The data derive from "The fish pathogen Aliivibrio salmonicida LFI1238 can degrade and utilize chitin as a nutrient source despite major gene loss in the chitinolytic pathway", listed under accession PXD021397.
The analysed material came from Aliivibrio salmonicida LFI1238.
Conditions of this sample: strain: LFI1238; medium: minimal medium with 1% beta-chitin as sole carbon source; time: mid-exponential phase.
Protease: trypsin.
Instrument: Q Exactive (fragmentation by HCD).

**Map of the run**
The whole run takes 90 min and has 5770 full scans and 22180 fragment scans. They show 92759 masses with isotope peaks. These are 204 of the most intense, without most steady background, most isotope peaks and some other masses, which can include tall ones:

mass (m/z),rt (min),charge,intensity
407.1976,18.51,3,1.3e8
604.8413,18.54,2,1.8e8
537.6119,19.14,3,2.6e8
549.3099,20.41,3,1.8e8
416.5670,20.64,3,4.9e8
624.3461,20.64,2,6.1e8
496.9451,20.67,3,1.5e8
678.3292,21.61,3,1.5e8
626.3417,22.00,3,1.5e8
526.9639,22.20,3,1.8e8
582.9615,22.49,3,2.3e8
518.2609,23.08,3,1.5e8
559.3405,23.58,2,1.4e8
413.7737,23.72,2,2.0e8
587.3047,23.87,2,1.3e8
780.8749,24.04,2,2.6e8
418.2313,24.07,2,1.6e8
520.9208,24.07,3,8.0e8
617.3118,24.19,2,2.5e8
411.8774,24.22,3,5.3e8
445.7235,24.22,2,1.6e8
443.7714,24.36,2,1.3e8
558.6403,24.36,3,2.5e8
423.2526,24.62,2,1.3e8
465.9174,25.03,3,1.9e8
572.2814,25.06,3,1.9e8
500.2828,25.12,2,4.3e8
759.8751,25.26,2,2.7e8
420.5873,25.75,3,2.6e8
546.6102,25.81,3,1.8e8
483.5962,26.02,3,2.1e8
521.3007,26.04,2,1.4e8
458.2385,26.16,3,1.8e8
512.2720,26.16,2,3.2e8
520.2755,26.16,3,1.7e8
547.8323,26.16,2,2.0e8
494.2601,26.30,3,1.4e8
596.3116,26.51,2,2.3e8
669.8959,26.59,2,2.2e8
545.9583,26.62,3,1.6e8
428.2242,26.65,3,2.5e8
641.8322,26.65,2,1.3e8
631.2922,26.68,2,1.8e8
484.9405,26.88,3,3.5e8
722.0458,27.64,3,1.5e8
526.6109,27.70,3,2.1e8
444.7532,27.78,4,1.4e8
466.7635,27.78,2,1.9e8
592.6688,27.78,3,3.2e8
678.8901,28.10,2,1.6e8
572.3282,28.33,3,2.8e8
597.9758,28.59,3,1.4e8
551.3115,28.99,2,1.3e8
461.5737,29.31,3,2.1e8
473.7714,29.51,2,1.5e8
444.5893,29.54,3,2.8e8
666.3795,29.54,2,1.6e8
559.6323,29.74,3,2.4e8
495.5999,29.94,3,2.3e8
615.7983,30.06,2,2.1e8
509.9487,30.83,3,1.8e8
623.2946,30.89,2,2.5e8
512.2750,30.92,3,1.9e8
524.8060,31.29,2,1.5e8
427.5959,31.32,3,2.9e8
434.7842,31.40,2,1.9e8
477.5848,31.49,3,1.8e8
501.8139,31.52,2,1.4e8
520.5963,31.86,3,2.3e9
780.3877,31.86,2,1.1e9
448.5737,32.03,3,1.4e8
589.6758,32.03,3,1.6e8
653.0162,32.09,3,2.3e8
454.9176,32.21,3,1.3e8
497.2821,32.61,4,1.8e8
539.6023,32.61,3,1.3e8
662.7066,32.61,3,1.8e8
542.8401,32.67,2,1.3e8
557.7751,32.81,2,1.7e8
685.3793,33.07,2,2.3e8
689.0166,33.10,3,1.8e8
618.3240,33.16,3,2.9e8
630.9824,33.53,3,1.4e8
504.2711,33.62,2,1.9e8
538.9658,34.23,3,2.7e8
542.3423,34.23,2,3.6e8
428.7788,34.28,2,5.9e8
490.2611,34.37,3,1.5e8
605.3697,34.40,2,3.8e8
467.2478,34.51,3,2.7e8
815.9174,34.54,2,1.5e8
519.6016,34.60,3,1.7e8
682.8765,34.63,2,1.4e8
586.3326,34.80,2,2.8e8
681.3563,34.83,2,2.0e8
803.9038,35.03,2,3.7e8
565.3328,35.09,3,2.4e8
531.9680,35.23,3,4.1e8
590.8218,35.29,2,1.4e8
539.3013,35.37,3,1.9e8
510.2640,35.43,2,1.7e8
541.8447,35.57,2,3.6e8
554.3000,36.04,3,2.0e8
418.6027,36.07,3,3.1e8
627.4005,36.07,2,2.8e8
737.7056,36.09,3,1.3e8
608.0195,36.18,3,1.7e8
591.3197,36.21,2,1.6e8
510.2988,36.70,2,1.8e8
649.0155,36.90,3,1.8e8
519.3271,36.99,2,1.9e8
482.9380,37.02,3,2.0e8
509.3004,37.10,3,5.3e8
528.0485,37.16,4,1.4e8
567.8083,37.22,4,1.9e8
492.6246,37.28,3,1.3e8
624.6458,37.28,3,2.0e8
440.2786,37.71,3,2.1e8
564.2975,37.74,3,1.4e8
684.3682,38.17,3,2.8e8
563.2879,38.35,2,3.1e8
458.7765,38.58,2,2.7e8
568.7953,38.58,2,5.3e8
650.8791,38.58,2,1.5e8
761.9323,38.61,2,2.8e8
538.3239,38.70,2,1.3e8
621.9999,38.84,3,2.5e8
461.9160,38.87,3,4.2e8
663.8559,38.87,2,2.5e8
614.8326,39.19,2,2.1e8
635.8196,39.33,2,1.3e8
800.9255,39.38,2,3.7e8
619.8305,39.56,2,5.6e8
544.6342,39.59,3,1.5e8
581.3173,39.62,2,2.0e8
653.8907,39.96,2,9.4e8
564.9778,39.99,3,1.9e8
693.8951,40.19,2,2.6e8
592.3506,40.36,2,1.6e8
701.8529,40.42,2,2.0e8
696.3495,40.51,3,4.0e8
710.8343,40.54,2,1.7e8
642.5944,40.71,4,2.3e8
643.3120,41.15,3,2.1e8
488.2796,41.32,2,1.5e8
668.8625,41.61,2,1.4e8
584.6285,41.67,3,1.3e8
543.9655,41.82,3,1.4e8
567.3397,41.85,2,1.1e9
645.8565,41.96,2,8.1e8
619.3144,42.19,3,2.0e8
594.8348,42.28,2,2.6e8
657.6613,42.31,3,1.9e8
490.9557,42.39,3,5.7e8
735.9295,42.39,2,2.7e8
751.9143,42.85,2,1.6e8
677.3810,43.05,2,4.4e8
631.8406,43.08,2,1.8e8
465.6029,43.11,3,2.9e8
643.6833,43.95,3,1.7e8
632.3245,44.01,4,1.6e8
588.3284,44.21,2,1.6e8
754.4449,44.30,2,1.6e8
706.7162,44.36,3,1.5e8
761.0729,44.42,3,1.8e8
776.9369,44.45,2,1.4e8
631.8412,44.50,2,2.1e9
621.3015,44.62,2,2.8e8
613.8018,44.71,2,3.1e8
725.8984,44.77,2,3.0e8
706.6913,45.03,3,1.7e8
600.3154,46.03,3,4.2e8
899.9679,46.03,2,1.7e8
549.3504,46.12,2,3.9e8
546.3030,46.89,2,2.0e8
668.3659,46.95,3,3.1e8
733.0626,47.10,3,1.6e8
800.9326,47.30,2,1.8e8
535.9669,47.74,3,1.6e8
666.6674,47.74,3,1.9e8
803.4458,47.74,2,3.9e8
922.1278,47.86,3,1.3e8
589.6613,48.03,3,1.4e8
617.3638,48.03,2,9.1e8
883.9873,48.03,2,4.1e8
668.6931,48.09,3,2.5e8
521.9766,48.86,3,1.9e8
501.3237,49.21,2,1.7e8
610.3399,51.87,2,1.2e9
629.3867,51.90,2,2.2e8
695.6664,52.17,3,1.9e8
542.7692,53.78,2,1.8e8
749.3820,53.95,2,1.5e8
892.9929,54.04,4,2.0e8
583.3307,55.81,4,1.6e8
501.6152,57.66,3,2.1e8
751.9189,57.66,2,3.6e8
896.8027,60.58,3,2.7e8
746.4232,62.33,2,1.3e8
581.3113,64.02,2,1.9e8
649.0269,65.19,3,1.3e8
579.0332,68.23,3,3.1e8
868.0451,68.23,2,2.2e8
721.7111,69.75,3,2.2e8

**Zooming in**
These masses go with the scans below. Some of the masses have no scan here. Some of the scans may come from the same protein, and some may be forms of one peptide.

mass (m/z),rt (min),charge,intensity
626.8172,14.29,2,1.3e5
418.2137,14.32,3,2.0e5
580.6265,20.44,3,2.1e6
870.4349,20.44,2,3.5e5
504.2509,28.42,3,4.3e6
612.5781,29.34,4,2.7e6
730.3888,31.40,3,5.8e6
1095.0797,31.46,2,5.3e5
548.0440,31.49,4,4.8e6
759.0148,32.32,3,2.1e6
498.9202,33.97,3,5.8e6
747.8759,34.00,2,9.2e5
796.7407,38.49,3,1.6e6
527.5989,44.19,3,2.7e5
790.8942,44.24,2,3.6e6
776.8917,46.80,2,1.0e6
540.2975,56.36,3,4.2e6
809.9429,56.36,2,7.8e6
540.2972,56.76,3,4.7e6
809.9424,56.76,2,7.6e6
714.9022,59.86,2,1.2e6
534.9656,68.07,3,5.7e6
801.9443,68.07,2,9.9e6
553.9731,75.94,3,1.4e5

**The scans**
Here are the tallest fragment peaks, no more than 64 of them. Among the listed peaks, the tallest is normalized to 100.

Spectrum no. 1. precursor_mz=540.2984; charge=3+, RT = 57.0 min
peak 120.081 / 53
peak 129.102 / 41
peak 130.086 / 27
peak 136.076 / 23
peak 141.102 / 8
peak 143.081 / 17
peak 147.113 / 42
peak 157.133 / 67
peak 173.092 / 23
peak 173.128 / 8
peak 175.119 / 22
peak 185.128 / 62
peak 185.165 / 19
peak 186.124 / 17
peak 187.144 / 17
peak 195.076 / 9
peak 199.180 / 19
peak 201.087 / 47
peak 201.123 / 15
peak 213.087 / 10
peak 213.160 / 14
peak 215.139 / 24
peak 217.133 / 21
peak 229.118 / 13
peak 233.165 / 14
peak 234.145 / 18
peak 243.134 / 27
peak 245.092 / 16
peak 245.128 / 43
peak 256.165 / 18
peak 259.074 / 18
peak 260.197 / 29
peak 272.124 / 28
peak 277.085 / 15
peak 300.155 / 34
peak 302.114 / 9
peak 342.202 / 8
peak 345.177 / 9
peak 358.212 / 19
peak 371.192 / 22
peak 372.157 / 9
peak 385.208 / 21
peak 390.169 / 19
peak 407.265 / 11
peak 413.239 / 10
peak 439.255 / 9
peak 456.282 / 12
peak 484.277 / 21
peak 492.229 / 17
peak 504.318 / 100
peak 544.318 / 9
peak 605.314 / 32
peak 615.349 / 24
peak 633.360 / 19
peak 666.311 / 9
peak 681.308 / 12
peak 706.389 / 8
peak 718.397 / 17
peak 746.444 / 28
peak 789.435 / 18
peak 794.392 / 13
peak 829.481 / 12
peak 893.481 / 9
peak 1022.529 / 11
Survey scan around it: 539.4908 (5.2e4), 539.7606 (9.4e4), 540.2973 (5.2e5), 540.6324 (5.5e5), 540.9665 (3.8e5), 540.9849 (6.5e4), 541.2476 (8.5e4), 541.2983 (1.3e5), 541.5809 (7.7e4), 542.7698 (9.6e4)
Best match: LAAEVLEM[Oxidation]IEPFIK, 0.99
From: Methionine aminopeptidase (map, B6EK58)
Annotation: [(147.113, "y1"), (260.197, "y2"), (407.265, "y3"), (504.318, "y4"), (633.360, "y5"), (746.444, "y6"), (893.481, "y7"), (1022.529, "y8"), (185.128, "b2"), (256.165, "b3"), (385.208, "b4"), (484.277, "b5"), (129.102, "y1-H2O"), (130.086, "y1-NH3"), (615.349, "y5-H2O"), (829.481, "y7-CH4SO"), (157.133, "a2"), (456.282, "a5"), (272.124, "internal AAE"), (300.155, "internal AEV"), (342.202, "internal EVL"), (358.212, "internal PFI"), (371.192, "internal AAEV"), (372.157, "internal LEM[Oxidation]-H2O"), (390.169, "internal LEM[Oxidation]"), (413.239, "internal AEVL"), (120.081, "imm(F)")]

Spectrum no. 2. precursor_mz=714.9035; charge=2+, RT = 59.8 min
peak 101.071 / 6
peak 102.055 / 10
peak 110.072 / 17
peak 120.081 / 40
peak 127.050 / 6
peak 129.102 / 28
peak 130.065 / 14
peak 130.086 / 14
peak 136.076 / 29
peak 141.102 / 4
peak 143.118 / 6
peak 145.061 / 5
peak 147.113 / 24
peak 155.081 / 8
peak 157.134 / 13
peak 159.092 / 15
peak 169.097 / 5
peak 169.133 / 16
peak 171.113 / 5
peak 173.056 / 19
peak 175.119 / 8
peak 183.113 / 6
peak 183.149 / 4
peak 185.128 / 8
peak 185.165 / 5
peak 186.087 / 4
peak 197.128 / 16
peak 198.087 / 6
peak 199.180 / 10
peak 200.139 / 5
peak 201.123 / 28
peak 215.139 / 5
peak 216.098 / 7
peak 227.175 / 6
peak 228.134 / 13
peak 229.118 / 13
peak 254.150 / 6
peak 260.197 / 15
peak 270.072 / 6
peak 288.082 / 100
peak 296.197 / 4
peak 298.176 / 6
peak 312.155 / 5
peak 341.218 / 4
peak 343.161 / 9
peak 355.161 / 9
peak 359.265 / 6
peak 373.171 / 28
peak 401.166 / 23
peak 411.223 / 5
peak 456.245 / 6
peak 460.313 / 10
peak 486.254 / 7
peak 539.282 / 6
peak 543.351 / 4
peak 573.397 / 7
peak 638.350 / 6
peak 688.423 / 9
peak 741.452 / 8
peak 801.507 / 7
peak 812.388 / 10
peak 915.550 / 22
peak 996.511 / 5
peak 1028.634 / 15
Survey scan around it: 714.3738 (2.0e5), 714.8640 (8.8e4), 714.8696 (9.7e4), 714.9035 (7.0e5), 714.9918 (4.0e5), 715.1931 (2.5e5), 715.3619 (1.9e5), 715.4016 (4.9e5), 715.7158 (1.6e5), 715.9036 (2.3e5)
Best match: N[Deamidated]GDIINLDITVIK, 0.98
From: Methionine aminopeptidase (map, B6EK58)
Annotation: [(147.113, "y1"), (260.197, "y2"), (359.265, "y3"), (460.313, "y4"), (573.397, "y5"), (688.423, "y6"), (801.507, "y7"), (915.550, "y8"), (1028.634, "y9"), (173.056, "b2"), (288.082, "b3"), (401.166, "b4"), (129.102, "y1-H2O"), (130.086, "y1-NH3"), (270.072, "b3-H2O"), (145.061, "a2"), (373.171, "a4"), (341.218, "internal IIN"), (343.161, "internal NLD"), (456.245, "internal DIIN")]

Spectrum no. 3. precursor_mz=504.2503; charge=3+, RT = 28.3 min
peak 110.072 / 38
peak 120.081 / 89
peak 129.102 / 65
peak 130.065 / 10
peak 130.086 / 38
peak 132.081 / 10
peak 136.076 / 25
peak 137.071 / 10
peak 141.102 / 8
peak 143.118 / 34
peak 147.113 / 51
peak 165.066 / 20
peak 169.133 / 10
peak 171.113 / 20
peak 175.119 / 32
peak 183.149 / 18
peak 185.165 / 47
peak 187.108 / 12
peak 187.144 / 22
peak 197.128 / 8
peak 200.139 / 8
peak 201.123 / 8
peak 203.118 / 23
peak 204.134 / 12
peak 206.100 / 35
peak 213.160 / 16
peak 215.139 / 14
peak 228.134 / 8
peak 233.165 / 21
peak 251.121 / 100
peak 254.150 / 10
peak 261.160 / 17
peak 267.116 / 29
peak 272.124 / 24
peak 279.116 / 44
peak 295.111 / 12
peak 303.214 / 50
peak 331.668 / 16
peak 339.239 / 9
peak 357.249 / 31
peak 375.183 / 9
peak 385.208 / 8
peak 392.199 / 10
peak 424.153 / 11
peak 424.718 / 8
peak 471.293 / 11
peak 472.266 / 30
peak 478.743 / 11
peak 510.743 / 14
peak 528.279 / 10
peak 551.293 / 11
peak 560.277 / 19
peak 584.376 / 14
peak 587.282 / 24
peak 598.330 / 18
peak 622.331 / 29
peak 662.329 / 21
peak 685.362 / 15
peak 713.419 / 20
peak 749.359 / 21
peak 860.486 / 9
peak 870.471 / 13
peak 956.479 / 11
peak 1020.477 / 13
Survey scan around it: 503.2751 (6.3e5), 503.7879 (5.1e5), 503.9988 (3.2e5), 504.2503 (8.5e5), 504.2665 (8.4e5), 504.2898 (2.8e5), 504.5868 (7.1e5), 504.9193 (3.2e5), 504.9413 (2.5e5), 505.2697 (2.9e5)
Best match: MFLVGDVSPM[Oxidation]DKR, 0.99
From: Methionine aminopeptidase (map, B6EK58)
Annotation: [(175.119, "y1"), (303.214, "y2"), (662.329, "y5"), (331.668, "y5 2+"), (749.359, "y6"), (375.183, "y6 2+"), (424.718, "y7 2+"), (1020.477, "y9"), (510.743, "y9 2+"), (560.277, "y10 2+"), (279.116, "b2"), (392.199, "b3"), (598.330, "y5-CH4SO"), (685.362, "y6-CH4SO"), (956.479, "y9-CH4SO"), (478.743, "y9-CH4SO 2+"), (528.279, "y10-CH4SO 2+"), (251.121, "a2"), (272.124, "internal VGD"), (385.208, "internal LVGD"), (120.081, "imm(F)")]

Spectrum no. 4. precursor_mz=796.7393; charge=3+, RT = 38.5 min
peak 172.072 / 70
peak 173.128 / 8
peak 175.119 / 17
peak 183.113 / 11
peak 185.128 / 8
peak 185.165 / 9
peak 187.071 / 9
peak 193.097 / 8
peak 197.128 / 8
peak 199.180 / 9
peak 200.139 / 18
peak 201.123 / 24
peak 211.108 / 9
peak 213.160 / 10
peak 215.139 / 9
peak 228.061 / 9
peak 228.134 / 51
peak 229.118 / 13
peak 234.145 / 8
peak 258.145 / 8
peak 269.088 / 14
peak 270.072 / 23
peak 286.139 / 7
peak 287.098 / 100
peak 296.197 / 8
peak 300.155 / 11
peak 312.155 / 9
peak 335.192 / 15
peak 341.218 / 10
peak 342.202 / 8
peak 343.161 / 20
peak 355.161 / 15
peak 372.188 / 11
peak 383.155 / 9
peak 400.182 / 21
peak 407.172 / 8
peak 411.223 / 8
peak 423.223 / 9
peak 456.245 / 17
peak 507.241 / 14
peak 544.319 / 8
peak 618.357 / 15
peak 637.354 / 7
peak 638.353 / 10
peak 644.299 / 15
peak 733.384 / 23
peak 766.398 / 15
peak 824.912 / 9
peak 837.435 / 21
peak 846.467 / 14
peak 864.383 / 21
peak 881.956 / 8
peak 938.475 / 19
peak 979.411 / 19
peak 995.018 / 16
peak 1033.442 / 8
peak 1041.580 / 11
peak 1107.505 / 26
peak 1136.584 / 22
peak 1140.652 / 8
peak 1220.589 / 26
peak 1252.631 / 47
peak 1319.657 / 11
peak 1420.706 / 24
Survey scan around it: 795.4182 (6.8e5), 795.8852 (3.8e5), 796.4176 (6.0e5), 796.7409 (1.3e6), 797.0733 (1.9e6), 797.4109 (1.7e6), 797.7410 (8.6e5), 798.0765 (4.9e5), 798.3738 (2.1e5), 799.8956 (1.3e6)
Best match: NGDIINLDITVIKDGYHGDTSK, 0.99
From: Methionine aminopeptidase (map, B6EK58)
Annotation: [(234.145, "y2"), (335.192, "y3"), (507.241, "y5"), (644.299, "y6"), (864.383, "y8"), (979.411, "y9"), (1107.505, "y10"), (1220.589, "y11"), (1319.657, "y12"), (1420.706, "y13"), (824.912, "y15 2+"), (938.475, "y17 2+"), (995.018, "y18 2+"), (172.072, "b2"), (287.098, "b3"), (400.182, "b4"), (269.088, "b3-H2O"), (270.072, "b3-NH3"), (383.155, "b4-NH3"), (372.188, "a4"), (173.128, "internal TV-CO"), (183.113, "internal TV-H2O"), (185.165, "internal VI-CO"), (197.128, "internal IT-H2O"), (200.139, "internal IN-CO"), (201.123, "internal TV"), (213.160, "internal VI"), (215.139, "internal IT"), (228.134, "internal IN"), (229.118, "internal DI"), (286.139, "internal GDI"), (341.218, "internal IIN"), (342.202, "internal DII"), (343.161, "internal NLD"), (456.245, "internal DIIN")]

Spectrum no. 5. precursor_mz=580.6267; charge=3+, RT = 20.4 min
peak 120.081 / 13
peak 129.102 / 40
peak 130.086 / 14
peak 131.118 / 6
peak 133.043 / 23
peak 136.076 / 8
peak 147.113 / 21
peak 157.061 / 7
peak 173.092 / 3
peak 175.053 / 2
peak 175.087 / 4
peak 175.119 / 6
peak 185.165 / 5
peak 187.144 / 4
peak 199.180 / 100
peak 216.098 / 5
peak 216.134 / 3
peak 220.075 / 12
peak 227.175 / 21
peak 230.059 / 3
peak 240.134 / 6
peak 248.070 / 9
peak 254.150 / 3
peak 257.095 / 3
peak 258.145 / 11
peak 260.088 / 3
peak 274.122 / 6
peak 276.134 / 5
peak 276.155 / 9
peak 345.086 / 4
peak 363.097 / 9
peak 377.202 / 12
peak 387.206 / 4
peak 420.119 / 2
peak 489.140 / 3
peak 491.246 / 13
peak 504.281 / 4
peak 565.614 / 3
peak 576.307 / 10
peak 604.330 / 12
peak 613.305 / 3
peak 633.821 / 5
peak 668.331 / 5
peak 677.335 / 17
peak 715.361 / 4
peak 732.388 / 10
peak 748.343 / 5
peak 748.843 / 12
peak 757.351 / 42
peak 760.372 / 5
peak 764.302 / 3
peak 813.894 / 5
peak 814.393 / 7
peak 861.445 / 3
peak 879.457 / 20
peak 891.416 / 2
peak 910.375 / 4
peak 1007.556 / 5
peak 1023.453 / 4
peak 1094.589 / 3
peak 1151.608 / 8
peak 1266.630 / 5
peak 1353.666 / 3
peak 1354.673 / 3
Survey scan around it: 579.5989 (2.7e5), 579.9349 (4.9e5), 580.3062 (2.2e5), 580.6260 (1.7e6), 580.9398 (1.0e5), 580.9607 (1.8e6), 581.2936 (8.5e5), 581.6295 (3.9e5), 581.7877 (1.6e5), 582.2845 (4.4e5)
Best match: IIC[Carbamidomethyl]SDGSKFQLNTEK, 0.99
From: Lipoprotein (VSAL_I0919, B6EI93)
Annotation: [(147.113, "y1"), (276.155, "y2"), (377.202, "y3"), (491.246, "y4"), (604.330, "y5"), (732.388, "y6"), (879.457, "y7"), (1007.556, "y8"), (504.281, "y8 2+"), (1094.589, "y9"), (1151.608, "y10"), (576.307, "y10 2+"), (1266.630, "y11"), (633.821, "y11 2+"), (1353.666, "y12"), (677.335, "y12 2+"), (757.351, "y13 2+"), (813.894, "y14 2+"), (227.175, "b2"), (387.206, "b3"), (129.102, "y1-H2O"), (130.086, "y1-NH3"), (258.145, "y2-H2O"), (715.361, "y6-NH3"), (861.445, "y7-H2O"), (668.331, "y12-H2O 2+"), (748.343, "y13-H2O 2+"), (748.843, "y13-NH3 2+"), (199.180, "a2"), (216.098, "internal NT"), (216.134, "internal SK"), (220.075, "internal C[Carbamidomethyl]S-CO"), (230.059, "internal C[Carbamidomethyl]S-H2O"), (248.070, "internal C[Carbamidomethyl]S"), (260.088, "internal SDG"), (274.122, "internal IC[Carbamidomethyl]"), (276.134, "internal FQ"), (345.086, "internal C[Carbamidomethyl]SD-H2O"), (363.097, "internal C[Carbamidomethyl]SD"), (420.119, "internal C[Carbamidomethyl]SDG"), (120.081, "imm(F)"), (133.043, "imm(C(cam))"), (814.393, "y14 2+ isotope"), (1354.673, "y12 isotope")]

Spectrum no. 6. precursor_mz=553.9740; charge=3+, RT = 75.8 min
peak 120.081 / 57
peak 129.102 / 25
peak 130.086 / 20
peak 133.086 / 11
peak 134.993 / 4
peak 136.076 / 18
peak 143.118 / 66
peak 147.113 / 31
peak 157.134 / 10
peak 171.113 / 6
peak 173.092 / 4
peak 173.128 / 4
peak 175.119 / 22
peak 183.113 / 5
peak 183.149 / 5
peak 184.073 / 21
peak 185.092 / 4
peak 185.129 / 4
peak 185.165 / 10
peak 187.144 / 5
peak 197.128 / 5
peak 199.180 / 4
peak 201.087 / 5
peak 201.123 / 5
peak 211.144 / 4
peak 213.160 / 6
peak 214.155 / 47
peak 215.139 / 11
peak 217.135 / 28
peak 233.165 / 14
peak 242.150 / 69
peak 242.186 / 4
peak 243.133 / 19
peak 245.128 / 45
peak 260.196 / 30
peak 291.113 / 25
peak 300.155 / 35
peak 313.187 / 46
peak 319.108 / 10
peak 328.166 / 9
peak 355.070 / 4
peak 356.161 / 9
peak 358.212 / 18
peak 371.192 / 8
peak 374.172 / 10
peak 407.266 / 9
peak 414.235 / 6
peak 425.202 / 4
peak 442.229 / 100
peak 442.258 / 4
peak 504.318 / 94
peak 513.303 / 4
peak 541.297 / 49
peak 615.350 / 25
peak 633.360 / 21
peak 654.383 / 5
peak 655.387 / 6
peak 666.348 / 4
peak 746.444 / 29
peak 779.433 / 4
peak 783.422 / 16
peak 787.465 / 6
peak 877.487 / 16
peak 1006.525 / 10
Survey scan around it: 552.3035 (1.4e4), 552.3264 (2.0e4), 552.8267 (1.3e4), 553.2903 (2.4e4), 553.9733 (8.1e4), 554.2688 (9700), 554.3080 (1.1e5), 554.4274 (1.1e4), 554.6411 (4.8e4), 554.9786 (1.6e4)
Relative to scan 1, this peptide measures about 41.03 Da heavier. Shared peaks include that scan's y1, y2, y3, y4, y5 and y6.
Best match: [Carbamidomethyl]-LAAEVLEMIEPFIK, 0.90
From: Methionine aminopeptidase (map, B6EK58)
Annotation: [(147.113, "y1"), (260.196, "y2"), (407.266, "y3"), (504.318, "y4"), (633.360, "y5"), (746.444, "y6"), (877.487, "y7"), (1006.525, "y8"), (171.113, "b1"), (242.150, "b2"), (313.187, "b3"), (442.229, "b4"), (541.297, "b5"), (654.383, "b6"), (783.422, "b7"), (129.102, "y1-H2O"), (130.086, "y1-NH3"), (242.186, "y2-H2O"), (615.350, "y5-H2O"), (143.118, "a1"), (214.155, "a2"), (414.235, "a4"), (513.303, "a5"), (173.092, "internal AE-CO"), (185.165, "internal VL-CO"), (201.087, "internal AE"), (213.160, "internal VL"), (215.139, "internal LE-CO"), (217.135, "internal PF-CO"), (243.133, "internal LE"), (245.128, "internal PF"), (300.155, "internal AEV"), (356.161, "internal LEM-H2O"), (358.212, "internal PFI"), (371.192, "internal AAEV"), (374.172, "internal LEM"), (120.081, "imm(F)")]

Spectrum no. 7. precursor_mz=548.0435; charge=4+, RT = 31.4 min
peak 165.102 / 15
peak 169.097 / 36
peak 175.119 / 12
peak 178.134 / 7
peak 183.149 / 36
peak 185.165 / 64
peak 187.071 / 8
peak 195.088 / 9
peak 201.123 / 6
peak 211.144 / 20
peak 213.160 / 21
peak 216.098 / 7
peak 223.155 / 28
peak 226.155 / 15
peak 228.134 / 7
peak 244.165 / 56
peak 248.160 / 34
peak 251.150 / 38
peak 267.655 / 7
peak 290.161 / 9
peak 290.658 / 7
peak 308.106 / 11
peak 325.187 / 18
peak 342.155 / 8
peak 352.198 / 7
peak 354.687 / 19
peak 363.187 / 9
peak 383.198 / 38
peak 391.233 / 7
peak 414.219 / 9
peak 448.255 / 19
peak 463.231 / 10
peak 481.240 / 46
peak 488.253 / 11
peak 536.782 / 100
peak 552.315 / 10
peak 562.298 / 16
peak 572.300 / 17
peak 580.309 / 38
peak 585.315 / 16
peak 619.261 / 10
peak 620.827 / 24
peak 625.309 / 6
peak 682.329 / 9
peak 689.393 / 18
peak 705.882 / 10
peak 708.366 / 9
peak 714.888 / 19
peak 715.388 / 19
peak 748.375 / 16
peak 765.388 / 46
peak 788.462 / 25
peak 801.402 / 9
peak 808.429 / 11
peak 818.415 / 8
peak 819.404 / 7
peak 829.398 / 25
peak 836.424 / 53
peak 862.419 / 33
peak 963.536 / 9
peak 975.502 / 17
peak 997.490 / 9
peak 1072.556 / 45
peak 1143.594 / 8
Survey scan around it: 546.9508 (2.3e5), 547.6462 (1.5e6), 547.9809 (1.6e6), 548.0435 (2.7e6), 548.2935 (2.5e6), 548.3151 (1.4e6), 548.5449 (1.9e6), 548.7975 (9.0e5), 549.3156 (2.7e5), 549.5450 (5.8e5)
Best match: HITEVQGAIPAPLNYHGFPK, 0.99
From: Methionine aminopeptidase (map, B6EK58)
Annotation: [(244.165, "y2"), (391.233, "y3"), (448.255, "y4"), (585.315, "y5"), (748.375, "y6"), (862.419, "y7"), (975.502, "y8"), (488.253, "y8 2+"), (1072.556, "y9"), (536.782, "y9 2+"), (1143.594, "y10"), (572.300, "y10 2+"), (620.827, "y11 2+"), (414.219, "y11 3+"), (251.150, "b2"), (352.198, "b3"), (481.240, "b4"), (580.309, "b5"), (290.658, "b5 2+"), (708.366, "b6"), (354.687, "b6 2+"), (765.388, "b7"), (383.198, "b7 2+"), (836.424, "b8"), (226.155, "y2-H2O"), (463.231, "b4-H2O"), (562.298, "b5-H2O"), (818.415, "b8-H2O"), (819.404, "b8-NH3"), (223.155, "a2"), (552.315, "a5"), (808.429, "a8"), (169.097, "internal PA"), (183.149, "internal IP-CO"), (195.088, "internal HG"), (211.144, "internal IP"), (228.134, "internal VQ"), (325.187, "internal PLN"), (342.155, "internal HGF"), (625.309, "internal PLNYH"), (682.329, "internal PLNYHG")]

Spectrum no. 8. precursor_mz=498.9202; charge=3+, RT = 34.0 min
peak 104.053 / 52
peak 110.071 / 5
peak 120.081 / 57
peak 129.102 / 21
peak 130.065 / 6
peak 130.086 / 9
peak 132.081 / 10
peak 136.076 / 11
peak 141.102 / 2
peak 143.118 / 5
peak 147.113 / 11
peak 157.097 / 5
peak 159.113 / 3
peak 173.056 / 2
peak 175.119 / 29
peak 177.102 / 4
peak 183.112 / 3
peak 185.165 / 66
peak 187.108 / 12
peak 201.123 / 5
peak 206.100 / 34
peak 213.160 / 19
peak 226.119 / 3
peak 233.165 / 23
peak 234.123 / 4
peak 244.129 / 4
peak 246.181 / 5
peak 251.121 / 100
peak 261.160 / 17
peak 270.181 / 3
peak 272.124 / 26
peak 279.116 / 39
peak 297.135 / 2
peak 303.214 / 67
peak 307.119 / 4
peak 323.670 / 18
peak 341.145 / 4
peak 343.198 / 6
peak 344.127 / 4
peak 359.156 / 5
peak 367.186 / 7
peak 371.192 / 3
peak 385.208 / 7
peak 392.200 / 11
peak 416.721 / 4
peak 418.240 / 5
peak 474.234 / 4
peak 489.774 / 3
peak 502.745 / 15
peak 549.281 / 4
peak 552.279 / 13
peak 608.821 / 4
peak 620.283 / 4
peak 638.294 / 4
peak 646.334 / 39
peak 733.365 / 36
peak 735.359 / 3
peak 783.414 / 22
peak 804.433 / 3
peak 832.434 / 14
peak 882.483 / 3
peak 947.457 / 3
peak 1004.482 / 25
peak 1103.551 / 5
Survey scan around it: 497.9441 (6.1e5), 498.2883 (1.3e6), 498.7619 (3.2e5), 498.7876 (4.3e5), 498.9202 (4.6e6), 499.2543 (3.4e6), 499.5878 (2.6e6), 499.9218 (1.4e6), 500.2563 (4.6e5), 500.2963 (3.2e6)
Compared with scan 3, the neutral mass is about 15.99 Da lighter. Recurring here: scan 3's b2, b3, y1 and y2. Shifted by that mass, divided by the ion's charge: scan 3's y5 to 646.334, y5 2+ to 323.670, y6 to 733.365, y6 2+ to 367.186, y7 2+ to 416.721.
Best match: MFLVGDVSPMDKR, 0.99
From: Methionine aminopeptidase (map, B6EK58)
Annotation: [(175.119, "y1"), (303.214, "y2"), (418.240, "y3"), (549.281, "y4"), (646.334, "y5"), (323.670, "y5 2+"), (733.365, "y6"), (367.186, "y6 2+"), (832.434, "y7"), (416.721, "y7 2+"), (947.457, "y8"), (474.234, "y8 2+"), (1004.482, "y9"), (502.745, "y9 2+"), (1103.551, "y10"), (552.279, "y10 2+"), (608.821, "y11 2+"), (279.116, "b2"), (392.200, "b3"), (251.121, "a2"), (129.102, "internal VG-CO"), (157.097, "internal VG"), (159.113, "internal VS-CO"), (173.056, "internal GD"), (185.165, "internal LV-CO"), (187.108, "internal VS"), (213.160, "internal LV"), (233.165, "internal FL-CO"), (244.129, "internal DK"), (261.160, "internal FL"), (270.181, "internal LVG"), (272.124, "internal VGD"), (344.127, "internal PMD"), (359.156, "internal GDVS"), (371.192, "internal VGDV"), (385.208, "internal LVGD"), (104.053, "imm(M)"), (120.081, "imm(F)")]

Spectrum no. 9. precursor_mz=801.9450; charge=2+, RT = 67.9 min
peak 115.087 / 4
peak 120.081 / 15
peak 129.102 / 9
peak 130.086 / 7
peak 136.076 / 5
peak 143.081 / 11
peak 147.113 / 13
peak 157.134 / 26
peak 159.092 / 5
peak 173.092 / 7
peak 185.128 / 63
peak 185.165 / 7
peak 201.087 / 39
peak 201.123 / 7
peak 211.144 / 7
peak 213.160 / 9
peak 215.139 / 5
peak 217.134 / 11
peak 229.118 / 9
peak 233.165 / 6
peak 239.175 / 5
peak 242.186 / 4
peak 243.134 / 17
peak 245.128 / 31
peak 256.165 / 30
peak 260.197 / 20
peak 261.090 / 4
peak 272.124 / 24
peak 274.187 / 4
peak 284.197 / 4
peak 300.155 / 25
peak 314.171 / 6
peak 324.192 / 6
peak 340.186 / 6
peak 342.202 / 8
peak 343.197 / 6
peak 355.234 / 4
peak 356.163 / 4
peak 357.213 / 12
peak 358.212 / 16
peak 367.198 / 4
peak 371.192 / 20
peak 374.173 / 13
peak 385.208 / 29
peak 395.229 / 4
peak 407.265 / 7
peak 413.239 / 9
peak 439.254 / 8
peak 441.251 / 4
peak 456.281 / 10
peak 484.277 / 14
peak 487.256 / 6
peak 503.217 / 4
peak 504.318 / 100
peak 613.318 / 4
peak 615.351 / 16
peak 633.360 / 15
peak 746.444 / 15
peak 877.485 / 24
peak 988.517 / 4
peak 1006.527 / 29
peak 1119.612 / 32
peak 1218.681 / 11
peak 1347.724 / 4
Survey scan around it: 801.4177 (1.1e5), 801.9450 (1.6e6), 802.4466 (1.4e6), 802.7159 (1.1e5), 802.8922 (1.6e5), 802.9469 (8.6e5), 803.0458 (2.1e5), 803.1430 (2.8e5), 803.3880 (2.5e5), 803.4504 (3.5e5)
Against scan 6, the neutral mass is about 57.02 Da lighter. Shared peaks include that scan's y1, y2, y3, y4, y5, y6, y7 and y8. Moved by the same mass: that scan's b2 to 185.128, b3 to 256.165, b4 to 385.208, b5 to 484.277.
Best match: LAAEVLEMIEPFIK, 0.99
From: Methionine aminopeptidase (map, B6EK58)
Annotation: [(147.113, "y1"), (260.197, "y2"), (407.265, "y3"), (504.318, "y4"), (633.360, "y5"), (746.444, "y6"), (877.485, "y7"), (1006.527, "y8"), (1119.612, "y9"), (1218.681, "y10"), (1347.724, "y11"), (185.128, "b2"), (256.165, "b3"), (385.208, "b4"), (484.277, "b5"), (129.102, "y1-H2O"), (130.086, "y1-NH3"), (242.186, "y2-H2O"), (615.351, "y5-H2O"), (988.517, "y8-H2O"), (367.198, "b4-H2O"), (157.134, "a2"), (357.213, "a4"), (456.281, "a5"), (115.087, "internal AA-CO"), (143.081, "internal AA"), (173.092, "internal AE-CO"), (185.165, "internal VL-CO"), (201.087, "internal AE"), (201.123, "internal EV-CO"), (213.160, "internal VL"), (215.139, "internal LE-CO"), (217.134, "internal PF-CO"), (229.118, "internal EV"), (243.134, "internal LE"), (245.128, "internal PF"), (261.090, "internal EM"), (272.124, "internal AAE"), (300.155, "internal AEV"), (324.192, "internal EVL-H2O"), (340.186, "internal IEP"), (342.202, "internal EVL"), (356.163, "internal LEM-H2O"), (358.212, "internal PFI"), (371.192, "internal AAEV"), (374.173, "internal LEM"), (413.239, "internal AEVL"), (487.256, "internal LEMI"), (503.217, "internal EMIE"), (120.081, "imm(F)")]

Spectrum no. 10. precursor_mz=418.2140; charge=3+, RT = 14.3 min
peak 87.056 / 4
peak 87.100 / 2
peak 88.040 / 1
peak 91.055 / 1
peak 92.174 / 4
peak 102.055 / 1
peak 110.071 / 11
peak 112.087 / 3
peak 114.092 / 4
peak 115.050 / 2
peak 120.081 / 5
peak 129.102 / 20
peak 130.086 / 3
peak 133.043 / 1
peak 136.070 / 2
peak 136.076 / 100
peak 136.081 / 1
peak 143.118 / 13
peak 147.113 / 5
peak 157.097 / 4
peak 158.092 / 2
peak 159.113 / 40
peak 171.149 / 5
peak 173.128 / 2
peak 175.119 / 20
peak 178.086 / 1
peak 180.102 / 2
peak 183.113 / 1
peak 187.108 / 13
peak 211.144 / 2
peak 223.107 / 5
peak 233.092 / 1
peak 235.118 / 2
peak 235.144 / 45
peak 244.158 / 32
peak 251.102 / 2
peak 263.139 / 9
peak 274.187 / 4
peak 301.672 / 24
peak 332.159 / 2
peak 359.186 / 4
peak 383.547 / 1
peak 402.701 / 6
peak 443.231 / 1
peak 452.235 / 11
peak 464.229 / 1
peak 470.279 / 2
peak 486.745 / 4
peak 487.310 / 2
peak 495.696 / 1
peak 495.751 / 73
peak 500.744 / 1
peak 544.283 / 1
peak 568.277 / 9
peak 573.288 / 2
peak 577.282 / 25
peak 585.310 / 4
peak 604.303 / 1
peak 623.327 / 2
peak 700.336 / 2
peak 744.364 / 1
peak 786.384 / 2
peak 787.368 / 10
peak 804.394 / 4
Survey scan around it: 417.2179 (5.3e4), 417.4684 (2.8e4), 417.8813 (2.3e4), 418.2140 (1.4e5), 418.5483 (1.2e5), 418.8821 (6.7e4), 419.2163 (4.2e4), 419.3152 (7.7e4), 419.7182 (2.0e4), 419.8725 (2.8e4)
Best match: VYSVSDDGRVR, 0.99
From: Lipoprotein (VSAL_I0919, B6EI93)
Annotation: [(175.119, "y1"), (274.187, "y2"), (487.310, "y4"), (244.158, "y4 2+"), (301.672, "y5 2+"), (359.186, "y6 2+"), (804.394, "y7"), (402.701, "y7 2+"), (452.235, "y8 2+"), (495.751, "y9 2+"), (577.282, "y10 2+"), (263.139, "b2"), (158.092, "y1-NH3"), (470.279, "y4-NH3"), (585.310, "y5-NH3"), (700.336, "y6-NH3"), (786.384, "y7-H2O"), (787.368, "y7-NH3"), (443.231, "y8-H2O 2+"), (486.745, "y9-H2O 2+"), (568.277, "y10-H2O 2+"), (332.159, "b3-H2O"), (235.144, "a2"), (159.113, "internal SV-CO"), (187.108, "internal SV"), (223.107, "internal YS-CO"), (233.092, "internal YS-H2O"), (251.102, "internal YS"), (88.040, "imm(D)"), (112.087, "imm(R-NH3)"), (136.076, "imm(Y)")]

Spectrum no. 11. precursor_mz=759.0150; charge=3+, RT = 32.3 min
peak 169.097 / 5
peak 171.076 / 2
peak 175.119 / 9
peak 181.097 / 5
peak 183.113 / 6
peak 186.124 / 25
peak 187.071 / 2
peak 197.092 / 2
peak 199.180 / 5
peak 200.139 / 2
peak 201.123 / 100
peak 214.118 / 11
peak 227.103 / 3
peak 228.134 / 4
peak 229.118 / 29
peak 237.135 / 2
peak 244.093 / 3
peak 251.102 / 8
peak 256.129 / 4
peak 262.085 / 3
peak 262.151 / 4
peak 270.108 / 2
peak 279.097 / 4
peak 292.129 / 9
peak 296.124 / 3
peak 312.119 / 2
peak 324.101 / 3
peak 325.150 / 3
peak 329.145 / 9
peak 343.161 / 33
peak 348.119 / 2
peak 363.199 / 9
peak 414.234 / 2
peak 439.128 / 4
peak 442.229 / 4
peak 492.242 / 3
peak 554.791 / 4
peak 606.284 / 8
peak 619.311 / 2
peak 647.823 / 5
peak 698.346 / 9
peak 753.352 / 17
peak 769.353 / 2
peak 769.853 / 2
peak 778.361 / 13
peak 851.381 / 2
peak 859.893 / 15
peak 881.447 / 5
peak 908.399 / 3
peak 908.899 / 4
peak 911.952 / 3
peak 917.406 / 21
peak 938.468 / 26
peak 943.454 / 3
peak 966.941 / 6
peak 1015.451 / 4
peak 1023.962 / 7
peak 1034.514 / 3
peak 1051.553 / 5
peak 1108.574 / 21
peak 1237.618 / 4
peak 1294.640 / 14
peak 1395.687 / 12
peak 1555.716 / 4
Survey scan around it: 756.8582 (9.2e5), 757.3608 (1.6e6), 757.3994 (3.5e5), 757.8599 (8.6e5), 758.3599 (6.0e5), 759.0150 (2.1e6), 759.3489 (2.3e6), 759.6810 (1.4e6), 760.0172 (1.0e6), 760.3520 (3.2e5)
Best match: DINVDYC[Carbamidomethyl]TGEGLGKFNETSR, 0.99
From: Lipoprotein (VSAL_I0919, B6EI93)
Annotation: [(175.119, "y1"), (262.151, "y2"), (363.199, "y3"), (492.242, "y4"), (606.284, "y5"), (753.352, "y6"), (881.447, "y7"), (938.468, "y8"), (1051.553, "y9"), (1108.574, "y10"), (554.791, "y10 2+"), (1237.618, "y11"), (619.311, "y11 2+"), (1294.640, "y12"), (647.823, "y12 2+"), (1395.687, "y13"), (698.346, "y13 2+"), (1555.716, "y14"), (778.361, "y14 2+"), (859.893, "y15 2+"), (917.406, "y16 2+"), (966.941, "y17 2+"), (1023.962, "y18 2+"), (229.118, "b2"), (343.161, "b3"), (442.229, "b4"), (769.353, "y14-H2O 2+"), (769.853, "y14-NH3 2+"), (851.381, "y15-NH3 2+"), (908.399, "y16-H2O 2+"), (908.899, "y16-NH3 2+"), (1015.451, "y18-NH3 2+"), (325.150, "b3-H2O"), (201.123, "a2"), (414.234, "a4"), (186.124, "internal GK"), (187.071, "internal GE"), (200.139, "internal IN-CO"), (214.118, "internal NV"), (228.134, "internal IN"), (244.093, "internal NE"), (251.102, "internal DY-CO"), (262.085, "internal C[Carbamidomethyl]T"), (279.097, "internal DY"), (324.101, "internal YC[Carbamidomethyl]"), (329.145, "internal NVD"), (439.128, "internal DYC[Carbamidomethyl]")]

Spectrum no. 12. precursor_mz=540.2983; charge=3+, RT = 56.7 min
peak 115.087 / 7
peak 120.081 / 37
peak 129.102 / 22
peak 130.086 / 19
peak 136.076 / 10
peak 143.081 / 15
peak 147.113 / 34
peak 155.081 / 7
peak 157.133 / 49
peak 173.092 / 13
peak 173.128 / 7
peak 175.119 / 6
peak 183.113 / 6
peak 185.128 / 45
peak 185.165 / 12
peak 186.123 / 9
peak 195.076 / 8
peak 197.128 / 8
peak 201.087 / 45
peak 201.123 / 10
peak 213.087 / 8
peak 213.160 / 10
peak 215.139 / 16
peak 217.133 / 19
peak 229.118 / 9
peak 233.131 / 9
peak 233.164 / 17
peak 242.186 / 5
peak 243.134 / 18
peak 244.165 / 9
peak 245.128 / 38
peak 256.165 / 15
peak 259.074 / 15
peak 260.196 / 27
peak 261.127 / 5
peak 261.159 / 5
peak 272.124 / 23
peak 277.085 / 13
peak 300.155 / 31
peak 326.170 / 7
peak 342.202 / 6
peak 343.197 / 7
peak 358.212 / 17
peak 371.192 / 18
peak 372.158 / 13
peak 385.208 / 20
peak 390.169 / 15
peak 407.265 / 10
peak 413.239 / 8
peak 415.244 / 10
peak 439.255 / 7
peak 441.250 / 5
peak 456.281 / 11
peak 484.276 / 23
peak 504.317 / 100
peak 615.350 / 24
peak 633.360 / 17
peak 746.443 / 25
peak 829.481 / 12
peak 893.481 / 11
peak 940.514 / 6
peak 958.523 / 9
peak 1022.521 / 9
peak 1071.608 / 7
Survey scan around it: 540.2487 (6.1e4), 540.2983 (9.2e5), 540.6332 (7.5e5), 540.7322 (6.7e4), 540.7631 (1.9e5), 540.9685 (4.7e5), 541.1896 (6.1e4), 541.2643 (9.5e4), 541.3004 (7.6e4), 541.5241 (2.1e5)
Same precursor as scan 1 and at about the same time. The peaks in common include that scan's y1, y2, y3, y4, y5, y6, y7 and y8.
Best match: LAAEVLEM[Oxidation]IEPFIK, 0.99
From: Methionine aminopeptidase (map, B6EK58)
Annotation: [(147.113, "y1"), (260.196, "y2"), (407.265, "y3"), (504.317, "y4"), (633.360, "y5"), (746.443, "y6"), (893.481, "y7"), (1022.521, "y8"), (185.128, "b2"), (256.165, "b3"), (385.208, "b4"), (484.276, "b5"), (129.102, "y1-H2O"), (130.086, "y1-NH3"), (242.186, "y2-H2O"), (615.350, "y5-H2O"), (829.481, "y7-CH4SO"), (958.523, "y8-CH4SO"), (1071.608, "y9-CH4SO"), (157.133, "a2"), (456.281, "a5"), (115.087, "internal AA-CO"), (143.081, "internal AA"), (173.092, "internal AE-CO"), (185.165, "internal VL-CO"), (201.087, "internal AE"), (201.123, "internal EV-CO"), (213.160, "internal VL"), (215.139, "internal LE-CO"), (217.133, "internal PF-CO"), (229.118, "internal EV"), (233.131, "internal M[Oxidation]I-CO"), (233.164, "internal FI-CO"), (243.134, "internal LE"), (245.128, "internal PF"), (259.074, "internal EM[Oxidation]-H2O"), (261.127, "internal M[Oxidation]I"), (261.159, "internal FI"), (272.124, "internal AAE"), (277.085, "internal EM[Oxidation]"), (300.155, "internal AEV"), (342.202, "internal EVL"), (358.212, "internal PFI"), (371.192, "internal AAEV"), (372.158, "internal LEM[Oxidation]-H2O"), (390.169, "internal LEM[Oxidation]"), (413.239, "internal AEVL"), (120.081, "imm(F)")]

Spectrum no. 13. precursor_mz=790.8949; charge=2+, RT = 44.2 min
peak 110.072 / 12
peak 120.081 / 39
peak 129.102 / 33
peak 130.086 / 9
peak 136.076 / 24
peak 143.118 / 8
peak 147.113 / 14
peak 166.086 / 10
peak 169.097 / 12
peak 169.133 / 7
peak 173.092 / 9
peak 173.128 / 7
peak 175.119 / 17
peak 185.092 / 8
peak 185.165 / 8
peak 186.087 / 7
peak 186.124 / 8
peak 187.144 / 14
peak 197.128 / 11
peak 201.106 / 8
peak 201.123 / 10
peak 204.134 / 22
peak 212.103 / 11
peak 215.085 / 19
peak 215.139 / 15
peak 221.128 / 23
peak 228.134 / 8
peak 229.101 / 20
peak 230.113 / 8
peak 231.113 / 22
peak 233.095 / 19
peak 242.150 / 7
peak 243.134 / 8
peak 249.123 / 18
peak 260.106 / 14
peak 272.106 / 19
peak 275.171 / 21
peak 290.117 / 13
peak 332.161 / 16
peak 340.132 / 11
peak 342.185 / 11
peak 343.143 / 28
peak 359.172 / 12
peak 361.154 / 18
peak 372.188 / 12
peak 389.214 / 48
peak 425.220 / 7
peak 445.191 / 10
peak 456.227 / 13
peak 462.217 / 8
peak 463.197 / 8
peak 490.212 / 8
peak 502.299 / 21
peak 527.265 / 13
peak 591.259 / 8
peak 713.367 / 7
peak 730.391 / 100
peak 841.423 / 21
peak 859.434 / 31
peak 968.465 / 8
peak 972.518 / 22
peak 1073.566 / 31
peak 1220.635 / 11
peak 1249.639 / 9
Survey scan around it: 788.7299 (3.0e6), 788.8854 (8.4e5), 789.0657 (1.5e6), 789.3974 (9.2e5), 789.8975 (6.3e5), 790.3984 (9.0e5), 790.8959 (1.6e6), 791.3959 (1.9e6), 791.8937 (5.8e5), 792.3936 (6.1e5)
Best match: AGMTFTIEPMINAGK, 0.99
From: Methionine aminopeptidase (map, B6EK58)
Annotation: [(147.113, "y1"), (204.134, "y2"), (275.171, "y3"), (389.214, "y4"), (502.299, "y5"), (730.391, "y7"), (859.434, "y8"), (972.518, "y9"), (1073.566, "y10"), (1220.635, "y11"), (260.106, "b3"), (361.154, "b4"), (129.102, "y1-H2O"), (130.086, "y1-NH3"), (186.124, "y2-H2O"), (372.188, "y4-NH3"), (713.367, "y7-NH3"), (841.423, "y8-H2O"), (343.143, "b4-H2O"), (490.212, "b5-H2O"), (591.259, "b6-H2O"), (186.087, "internal NA"), (187.144, "internal TI-CO"), (197.128, "internal TI-H2O"), (201.106, "internal PM-CO"), (215.085, "internal MT-H2O"), (215.139, "internal TI"), (221.128, "internal TF-CO"), (228.134, "internal IN"), (229.101, "internal PM"), (231.113, "internal TF-H2O"), (233.095, "internal MT"), (243.134, "internal IE"), (249.123, "internal TF"), (272.106, "internal GMT-H2O"), (290.117, "internal GMT"), (342.185, "internal PMI"), (359.172, "internal MIN"), (456.227, "internal PMIN"), (527.265, "internal PMINA"), (120.081, "imm(F)")]

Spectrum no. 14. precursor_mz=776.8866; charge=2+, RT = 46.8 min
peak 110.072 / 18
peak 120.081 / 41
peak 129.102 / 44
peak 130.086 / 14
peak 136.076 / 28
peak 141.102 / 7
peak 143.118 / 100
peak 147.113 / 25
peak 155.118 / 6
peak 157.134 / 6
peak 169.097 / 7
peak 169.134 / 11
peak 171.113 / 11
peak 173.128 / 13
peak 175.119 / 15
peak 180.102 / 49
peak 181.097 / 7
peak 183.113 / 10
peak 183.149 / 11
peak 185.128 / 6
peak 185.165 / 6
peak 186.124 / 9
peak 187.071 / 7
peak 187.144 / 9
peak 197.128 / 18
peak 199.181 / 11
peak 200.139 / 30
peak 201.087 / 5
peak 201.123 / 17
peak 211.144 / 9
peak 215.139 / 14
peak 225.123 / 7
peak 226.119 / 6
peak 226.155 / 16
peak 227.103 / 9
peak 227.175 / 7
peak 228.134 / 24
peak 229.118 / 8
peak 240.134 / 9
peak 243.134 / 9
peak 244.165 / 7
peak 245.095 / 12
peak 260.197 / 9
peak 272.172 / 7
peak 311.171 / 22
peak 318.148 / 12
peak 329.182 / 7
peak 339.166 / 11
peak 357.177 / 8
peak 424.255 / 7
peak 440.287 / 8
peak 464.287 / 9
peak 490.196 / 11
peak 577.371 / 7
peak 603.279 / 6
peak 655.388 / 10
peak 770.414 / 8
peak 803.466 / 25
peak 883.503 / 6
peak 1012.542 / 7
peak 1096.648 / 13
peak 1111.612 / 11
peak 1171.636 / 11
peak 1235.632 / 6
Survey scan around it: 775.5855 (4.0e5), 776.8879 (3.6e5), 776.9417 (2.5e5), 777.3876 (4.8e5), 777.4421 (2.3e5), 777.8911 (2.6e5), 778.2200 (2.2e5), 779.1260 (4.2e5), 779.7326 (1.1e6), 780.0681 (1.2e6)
Best match: no reliable match

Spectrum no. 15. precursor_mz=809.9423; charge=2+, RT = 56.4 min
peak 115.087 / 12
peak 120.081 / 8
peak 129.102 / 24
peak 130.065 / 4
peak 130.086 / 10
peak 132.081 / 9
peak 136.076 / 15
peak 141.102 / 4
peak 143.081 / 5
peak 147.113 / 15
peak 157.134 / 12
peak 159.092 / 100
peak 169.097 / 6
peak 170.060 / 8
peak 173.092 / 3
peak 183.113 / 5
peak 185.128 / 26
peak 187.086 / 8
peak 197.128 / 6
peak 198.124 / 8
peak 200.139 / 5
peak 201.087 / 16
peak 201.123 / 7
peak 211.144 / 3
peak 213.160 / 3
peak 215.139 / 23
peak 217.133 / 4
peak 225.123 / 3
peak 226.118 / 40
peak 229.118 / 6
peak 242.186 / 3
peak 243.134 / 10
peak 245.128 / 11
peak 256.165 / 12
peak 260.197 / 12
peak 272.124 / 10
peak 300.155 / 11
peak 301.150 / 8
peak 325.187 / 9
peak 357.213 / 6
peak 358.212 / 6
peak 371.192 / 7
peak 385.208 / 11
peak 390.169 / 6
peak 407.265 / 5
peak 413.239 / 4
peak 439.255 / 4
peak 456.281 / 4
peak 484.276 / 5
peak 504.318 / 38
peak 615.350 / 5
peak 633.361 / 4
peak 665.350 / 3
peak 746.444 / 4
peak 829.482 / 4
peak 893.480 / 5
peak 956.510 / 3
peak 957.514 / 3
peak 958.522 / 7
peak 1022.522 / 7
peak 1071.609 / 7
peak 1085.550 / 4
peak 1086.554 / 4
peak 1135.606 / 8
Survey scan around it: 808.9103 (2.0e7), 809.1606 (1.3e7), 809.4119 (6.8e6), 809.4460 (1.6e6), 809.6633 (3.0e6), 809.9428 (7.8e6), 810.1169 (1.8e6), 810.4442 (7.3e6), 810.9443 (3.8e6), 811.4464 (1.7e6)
Same neutral mass as scan 12, in a different charge state and at about the same time. The peaks in common include scan 12's y1, y2, y3, y4, y5, y6, y7 and y8.
Best match: LAAEVLEM[Oxidation]IEPFIK, 0.99
From: Methionine aminopeptidase (map, B6EK58)
Annotation: [(147.113, "y1"), (260.197, "y2"), (407.265, "y3"), (504.318, "y4"), (633.361, "y5"), (746.444, "y6"), (893.480, "y7"), (1022.522, "y8"), (1135.606, "y9"), (185.128, "b2"), (256.165, "b3"), (385.208, "b4"), (484.276, "b5"), (129.102, "y1-H2O"), (130.086, "y1-NH3"), (242.186, "y2-H2O"), (615.350, "y5-H2O"), (829.482, "y7-CH4SO"), (958.522, "y8-CH4SO"), (1071.609, "y9-CH4SO"), (157.134, "a2"), (357.213, "a4"), (456.281, "a5"), (272.124, "internal AAE"), (300.155, "internal AEV"), (358.212, "internal PFI"), (371.192, "internal AAEV"), (390.169, "internal LEM[Oxidation]"), (413.239, "internal AEVL"), (120.081, "imm(F)")]

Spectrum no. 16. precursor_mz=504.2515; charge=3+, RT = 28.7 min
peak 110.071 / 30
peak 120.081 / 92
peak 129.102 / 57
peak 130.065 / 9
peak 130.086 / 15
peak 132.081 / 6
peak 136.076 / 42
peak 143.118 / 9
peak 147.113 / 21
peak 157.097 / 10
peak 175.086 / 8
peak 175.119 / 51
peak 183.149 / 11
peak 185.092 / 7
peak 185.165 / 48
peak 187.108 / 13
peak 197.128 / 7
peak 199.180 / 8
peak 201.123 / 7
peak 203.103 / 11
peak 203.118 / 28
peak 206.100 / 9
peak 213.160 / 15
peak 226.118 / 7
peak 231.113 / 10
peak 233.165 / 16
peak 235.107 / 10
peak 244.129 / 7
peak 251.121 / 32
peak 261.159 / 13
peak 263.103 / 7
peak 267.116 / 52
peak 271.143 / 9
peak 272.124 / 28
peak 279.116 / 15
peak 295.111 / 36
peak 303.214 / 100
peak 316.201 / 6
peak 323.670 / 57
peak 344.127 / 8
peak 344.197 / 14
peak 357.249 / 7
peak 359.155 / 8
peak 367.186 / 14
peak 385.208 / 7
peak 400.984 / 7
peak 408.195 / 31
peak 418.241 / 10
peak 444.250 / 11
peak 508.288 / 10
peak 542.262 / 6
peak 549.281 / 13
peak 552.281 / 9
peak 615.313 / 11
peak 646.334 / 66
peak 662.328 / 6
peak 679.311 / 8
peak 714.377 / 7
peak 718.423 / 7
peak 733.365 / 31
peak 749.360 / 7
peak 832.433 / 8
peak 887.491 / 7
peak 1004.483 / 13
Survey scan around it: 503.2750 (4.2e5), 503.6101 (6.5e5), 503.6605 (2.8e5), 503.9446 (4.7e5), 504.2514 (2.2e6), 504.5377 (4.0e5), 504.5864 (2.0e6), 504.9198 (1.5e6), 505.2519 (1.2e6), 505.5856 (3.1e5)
Relative to scan 8, this peptide measures about 15.99 Da heavier. Recurring here: that scan's y4, y5, y5 2+, y6, y6 2+, y7, y9 and y10 2+. Moved by the same mass: that scan's b2 to 295.111, b3 to 408.195.
Best match: M[Oxidation]FLVGDVSPMDKR, 0.99
From: Methionine aminopeptidase (map, B6EK58)
Annotation: [(175.119, "y1"), (303.214, "y2"), (418.241, "y3"), (549.281, "y4"), (646.334, "y5"), (323.670, "y5 2+"), (733.365, "y6"), (367.186, "y6 2+"), (832.433, "y7"), (1004.483, "y9"), (552.281, "y10 2+"), (295.111, "b2"), (408.195, "b3"), (679.311, "b6"), (231.113, "b2-CH4SO"), (344.197, "b3-CH4SO"), (615.313, "b6-CH4SO"), (714.377, "b7-CH4SO"), (267.116, "a2"), (129.102, "internal VG-CO"), (157.097, "internal VG"), (185.092, "internal SP"), (185.165, "internal LV-CO"), (187.108, "internal VS"), (213.160, "internal LV"), (233.165, "internal FL-CO"), (244.129, "internal DK"), (261.159, "internal FL"), (272.124, "internal VGD"), (344.127, "internal PMD"), (359.155, "internal GDVS"), (385.208, "internal LVGD"), (120.081, "imm(F)")]

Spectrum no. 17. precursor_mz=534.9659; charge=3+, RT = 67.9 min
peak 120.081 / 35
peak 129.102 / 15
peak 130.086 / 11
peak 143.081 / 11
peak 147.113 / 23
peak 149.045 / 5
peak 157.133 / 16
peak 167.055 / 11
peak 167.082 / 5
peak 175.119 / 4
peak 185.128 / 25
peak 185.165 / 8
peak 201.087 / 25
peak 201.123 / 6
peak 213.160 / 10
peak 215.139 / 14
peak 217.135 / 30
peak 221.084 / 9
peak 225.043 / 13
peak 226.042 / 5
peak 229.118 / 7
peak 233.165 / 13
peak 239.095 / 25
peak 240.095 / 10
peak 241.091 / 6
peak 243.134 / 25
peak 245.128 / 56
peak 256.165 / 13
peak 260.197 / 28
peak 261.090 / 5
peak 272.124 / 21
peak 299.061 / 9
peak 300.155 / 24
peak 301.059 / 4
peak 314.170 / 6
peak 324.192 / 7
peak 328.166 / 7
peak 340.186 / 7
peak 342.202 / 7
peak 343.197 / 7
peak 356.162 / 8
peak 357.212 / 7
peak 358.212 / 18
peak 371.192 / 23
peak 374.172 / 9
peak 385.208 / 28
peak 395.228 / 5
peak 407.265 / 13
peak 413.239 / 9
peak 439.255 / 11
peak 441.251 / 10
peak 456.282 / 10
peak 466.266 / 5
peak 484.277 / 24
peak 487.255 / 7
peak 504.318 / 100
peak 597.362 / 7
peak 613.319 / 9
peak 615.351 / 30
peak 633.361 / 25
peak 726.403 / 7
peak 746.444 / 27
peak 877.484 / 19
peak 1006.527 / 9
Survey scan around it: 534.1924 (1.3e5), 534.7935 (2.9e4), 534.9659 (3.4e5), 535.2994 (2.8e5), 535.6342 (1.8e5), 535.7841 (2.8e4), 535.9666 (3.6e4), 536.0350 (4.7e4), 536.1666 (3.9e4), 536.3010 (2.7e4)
Same neutral mass as scan 9, at another charge and at about the same time. The peaks in common include scan 9's y1, y2, y3, y4, y5, y6, y7 and y8.
Best match: LAAEVLEMIEPFIK, 0.99
From: Methionine aminopeptidase (map, B6EK58)
Annotation: [(147.113, "y1"), (260.197, "y2"), (407.265, "y3"), (504.318, "y4"), (633.361, "y5"), (746.444, "y6"), (877.484, "y7"), (1006.527, "y8"), (185.128, "b2"), (256.165, "b3"), (385.208, "b4"), (484.277, "b5"), (597.362, "b6"), (726.403, "b7"), (129.102, "y1-H2O"), (130.086, "y1-NH3"), (615.351, "y5-H2O"), (466.266, "b5-H2O"), (157.133, "a2"), (357.212, "a4"), (456.282, "a5"), (143.081, "internal AA"), (185.165, "internal VL-CO"), (201.087, "internal AE"), (201.123, "internal EV-CO"), (213.160, "internal VL"), (215.139, "internal LE-CO"), (217.135, "internal PF-CO"), (229.118, "internal EV"), (243.134, "internal LE"), (245.128, "internal PF"), (261.090, "internal EM"), (272.124, "internal AAE"), (300.155, "internal AEV"), (324.192, "internal EVL-H2O"), (340.186, "internal IEP"), (342.202, "internal EVL"), (356.162, "internal LEM-H2O"), (358.212, "internal PFI"), (371.192, "internal AAEV"), (374.172, "internal LEM"), (413.239, "internal AEVL"), (487.255, "internal LEMI"), (120.081, "imm(F)")]

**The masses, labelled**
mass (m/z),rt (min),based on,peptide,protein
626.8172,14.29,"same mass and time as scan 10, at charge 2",VYSVSDDGRVR,Lipoprotein (B6EI93)
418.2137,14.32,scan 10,VYSVSDDGRVR,Lipoprotein (B6EI93)
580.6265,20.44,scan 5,IIC[Carbamidomethyl]SDGSKFQLNTEK,Lipoprotein (B6EI93)
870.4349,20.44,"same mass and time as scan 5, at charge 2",IIC[Carbamidomethyl]SDGSKFQLNTEK,Lipoprotein (B6EI93)
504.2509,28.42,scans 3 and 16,M[Oxidation]FLVGDVSPMDKR,map
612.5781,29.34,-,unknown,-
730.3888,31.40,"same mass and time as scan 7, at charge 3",HITEVQGAIPAPLNYHGFPK,map
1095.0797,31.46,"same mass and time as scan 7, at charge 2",HITEVQGAIPAPLNYHGFPK,map
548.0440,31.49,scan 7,HITEVQGAIPAPLNYHGFPK,map
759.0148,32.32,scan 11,DINVDYC[Carbamidomethyl]TGEGLGKFNETSR,Lipoprotein (B6EI93)
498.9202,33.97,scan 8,MFLVGDVSPMDKR,map
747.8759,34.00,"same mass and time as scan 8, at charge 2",MFLVGDVSPMDKR,map
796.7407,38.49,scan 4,NGDIINLDITVIKDGYHGDTSK,map
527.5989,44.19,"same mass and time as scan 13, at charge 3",AGMTFTIEPMINAGK,map
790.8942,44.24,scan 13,AGMTFTIEPMINAGK,map
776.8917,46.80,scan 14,unknown,-
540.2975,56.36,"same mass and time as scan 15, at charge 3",LAAEVLEM[Oxidation]IEPFIK,map
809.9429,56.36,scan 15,LAAEVLEM[Oxidation]IEPFIK,map
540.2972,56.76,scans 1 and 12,LAAEVLEM[Oxidation]IEPFIK,map
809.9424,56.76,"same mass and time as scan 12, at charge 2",LAAEVLEM[Oxidation]IEPFIK,map
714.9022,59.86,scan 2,N[Deamidated]GDIINLDITVIK,map
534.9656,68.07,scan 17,LAAEVLEMIEPFIK,map
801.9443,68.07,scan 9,LAAEVLEMIEPFIK,map
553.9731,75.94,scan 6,[Carbamidomethyl]-LAAEVLEMIEPFIK,map

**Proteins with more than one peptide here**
- Scans 1, 2, 3, 4, 6, 7, 8, 9, 12, 13, 15, 16 and 17: 6 peptides of Methionine aminopeptidase (map, B6EK58). These scans cover residues 20-33, 48-67, 100-134 and 208-222 of its 275 residues.
- Scans 5, 10 and 11: 3 peptides of Lipoprotein (VSAL_I0919, B6EI93). These scans cover residues 41-66 and 73-92 of its 108 residues.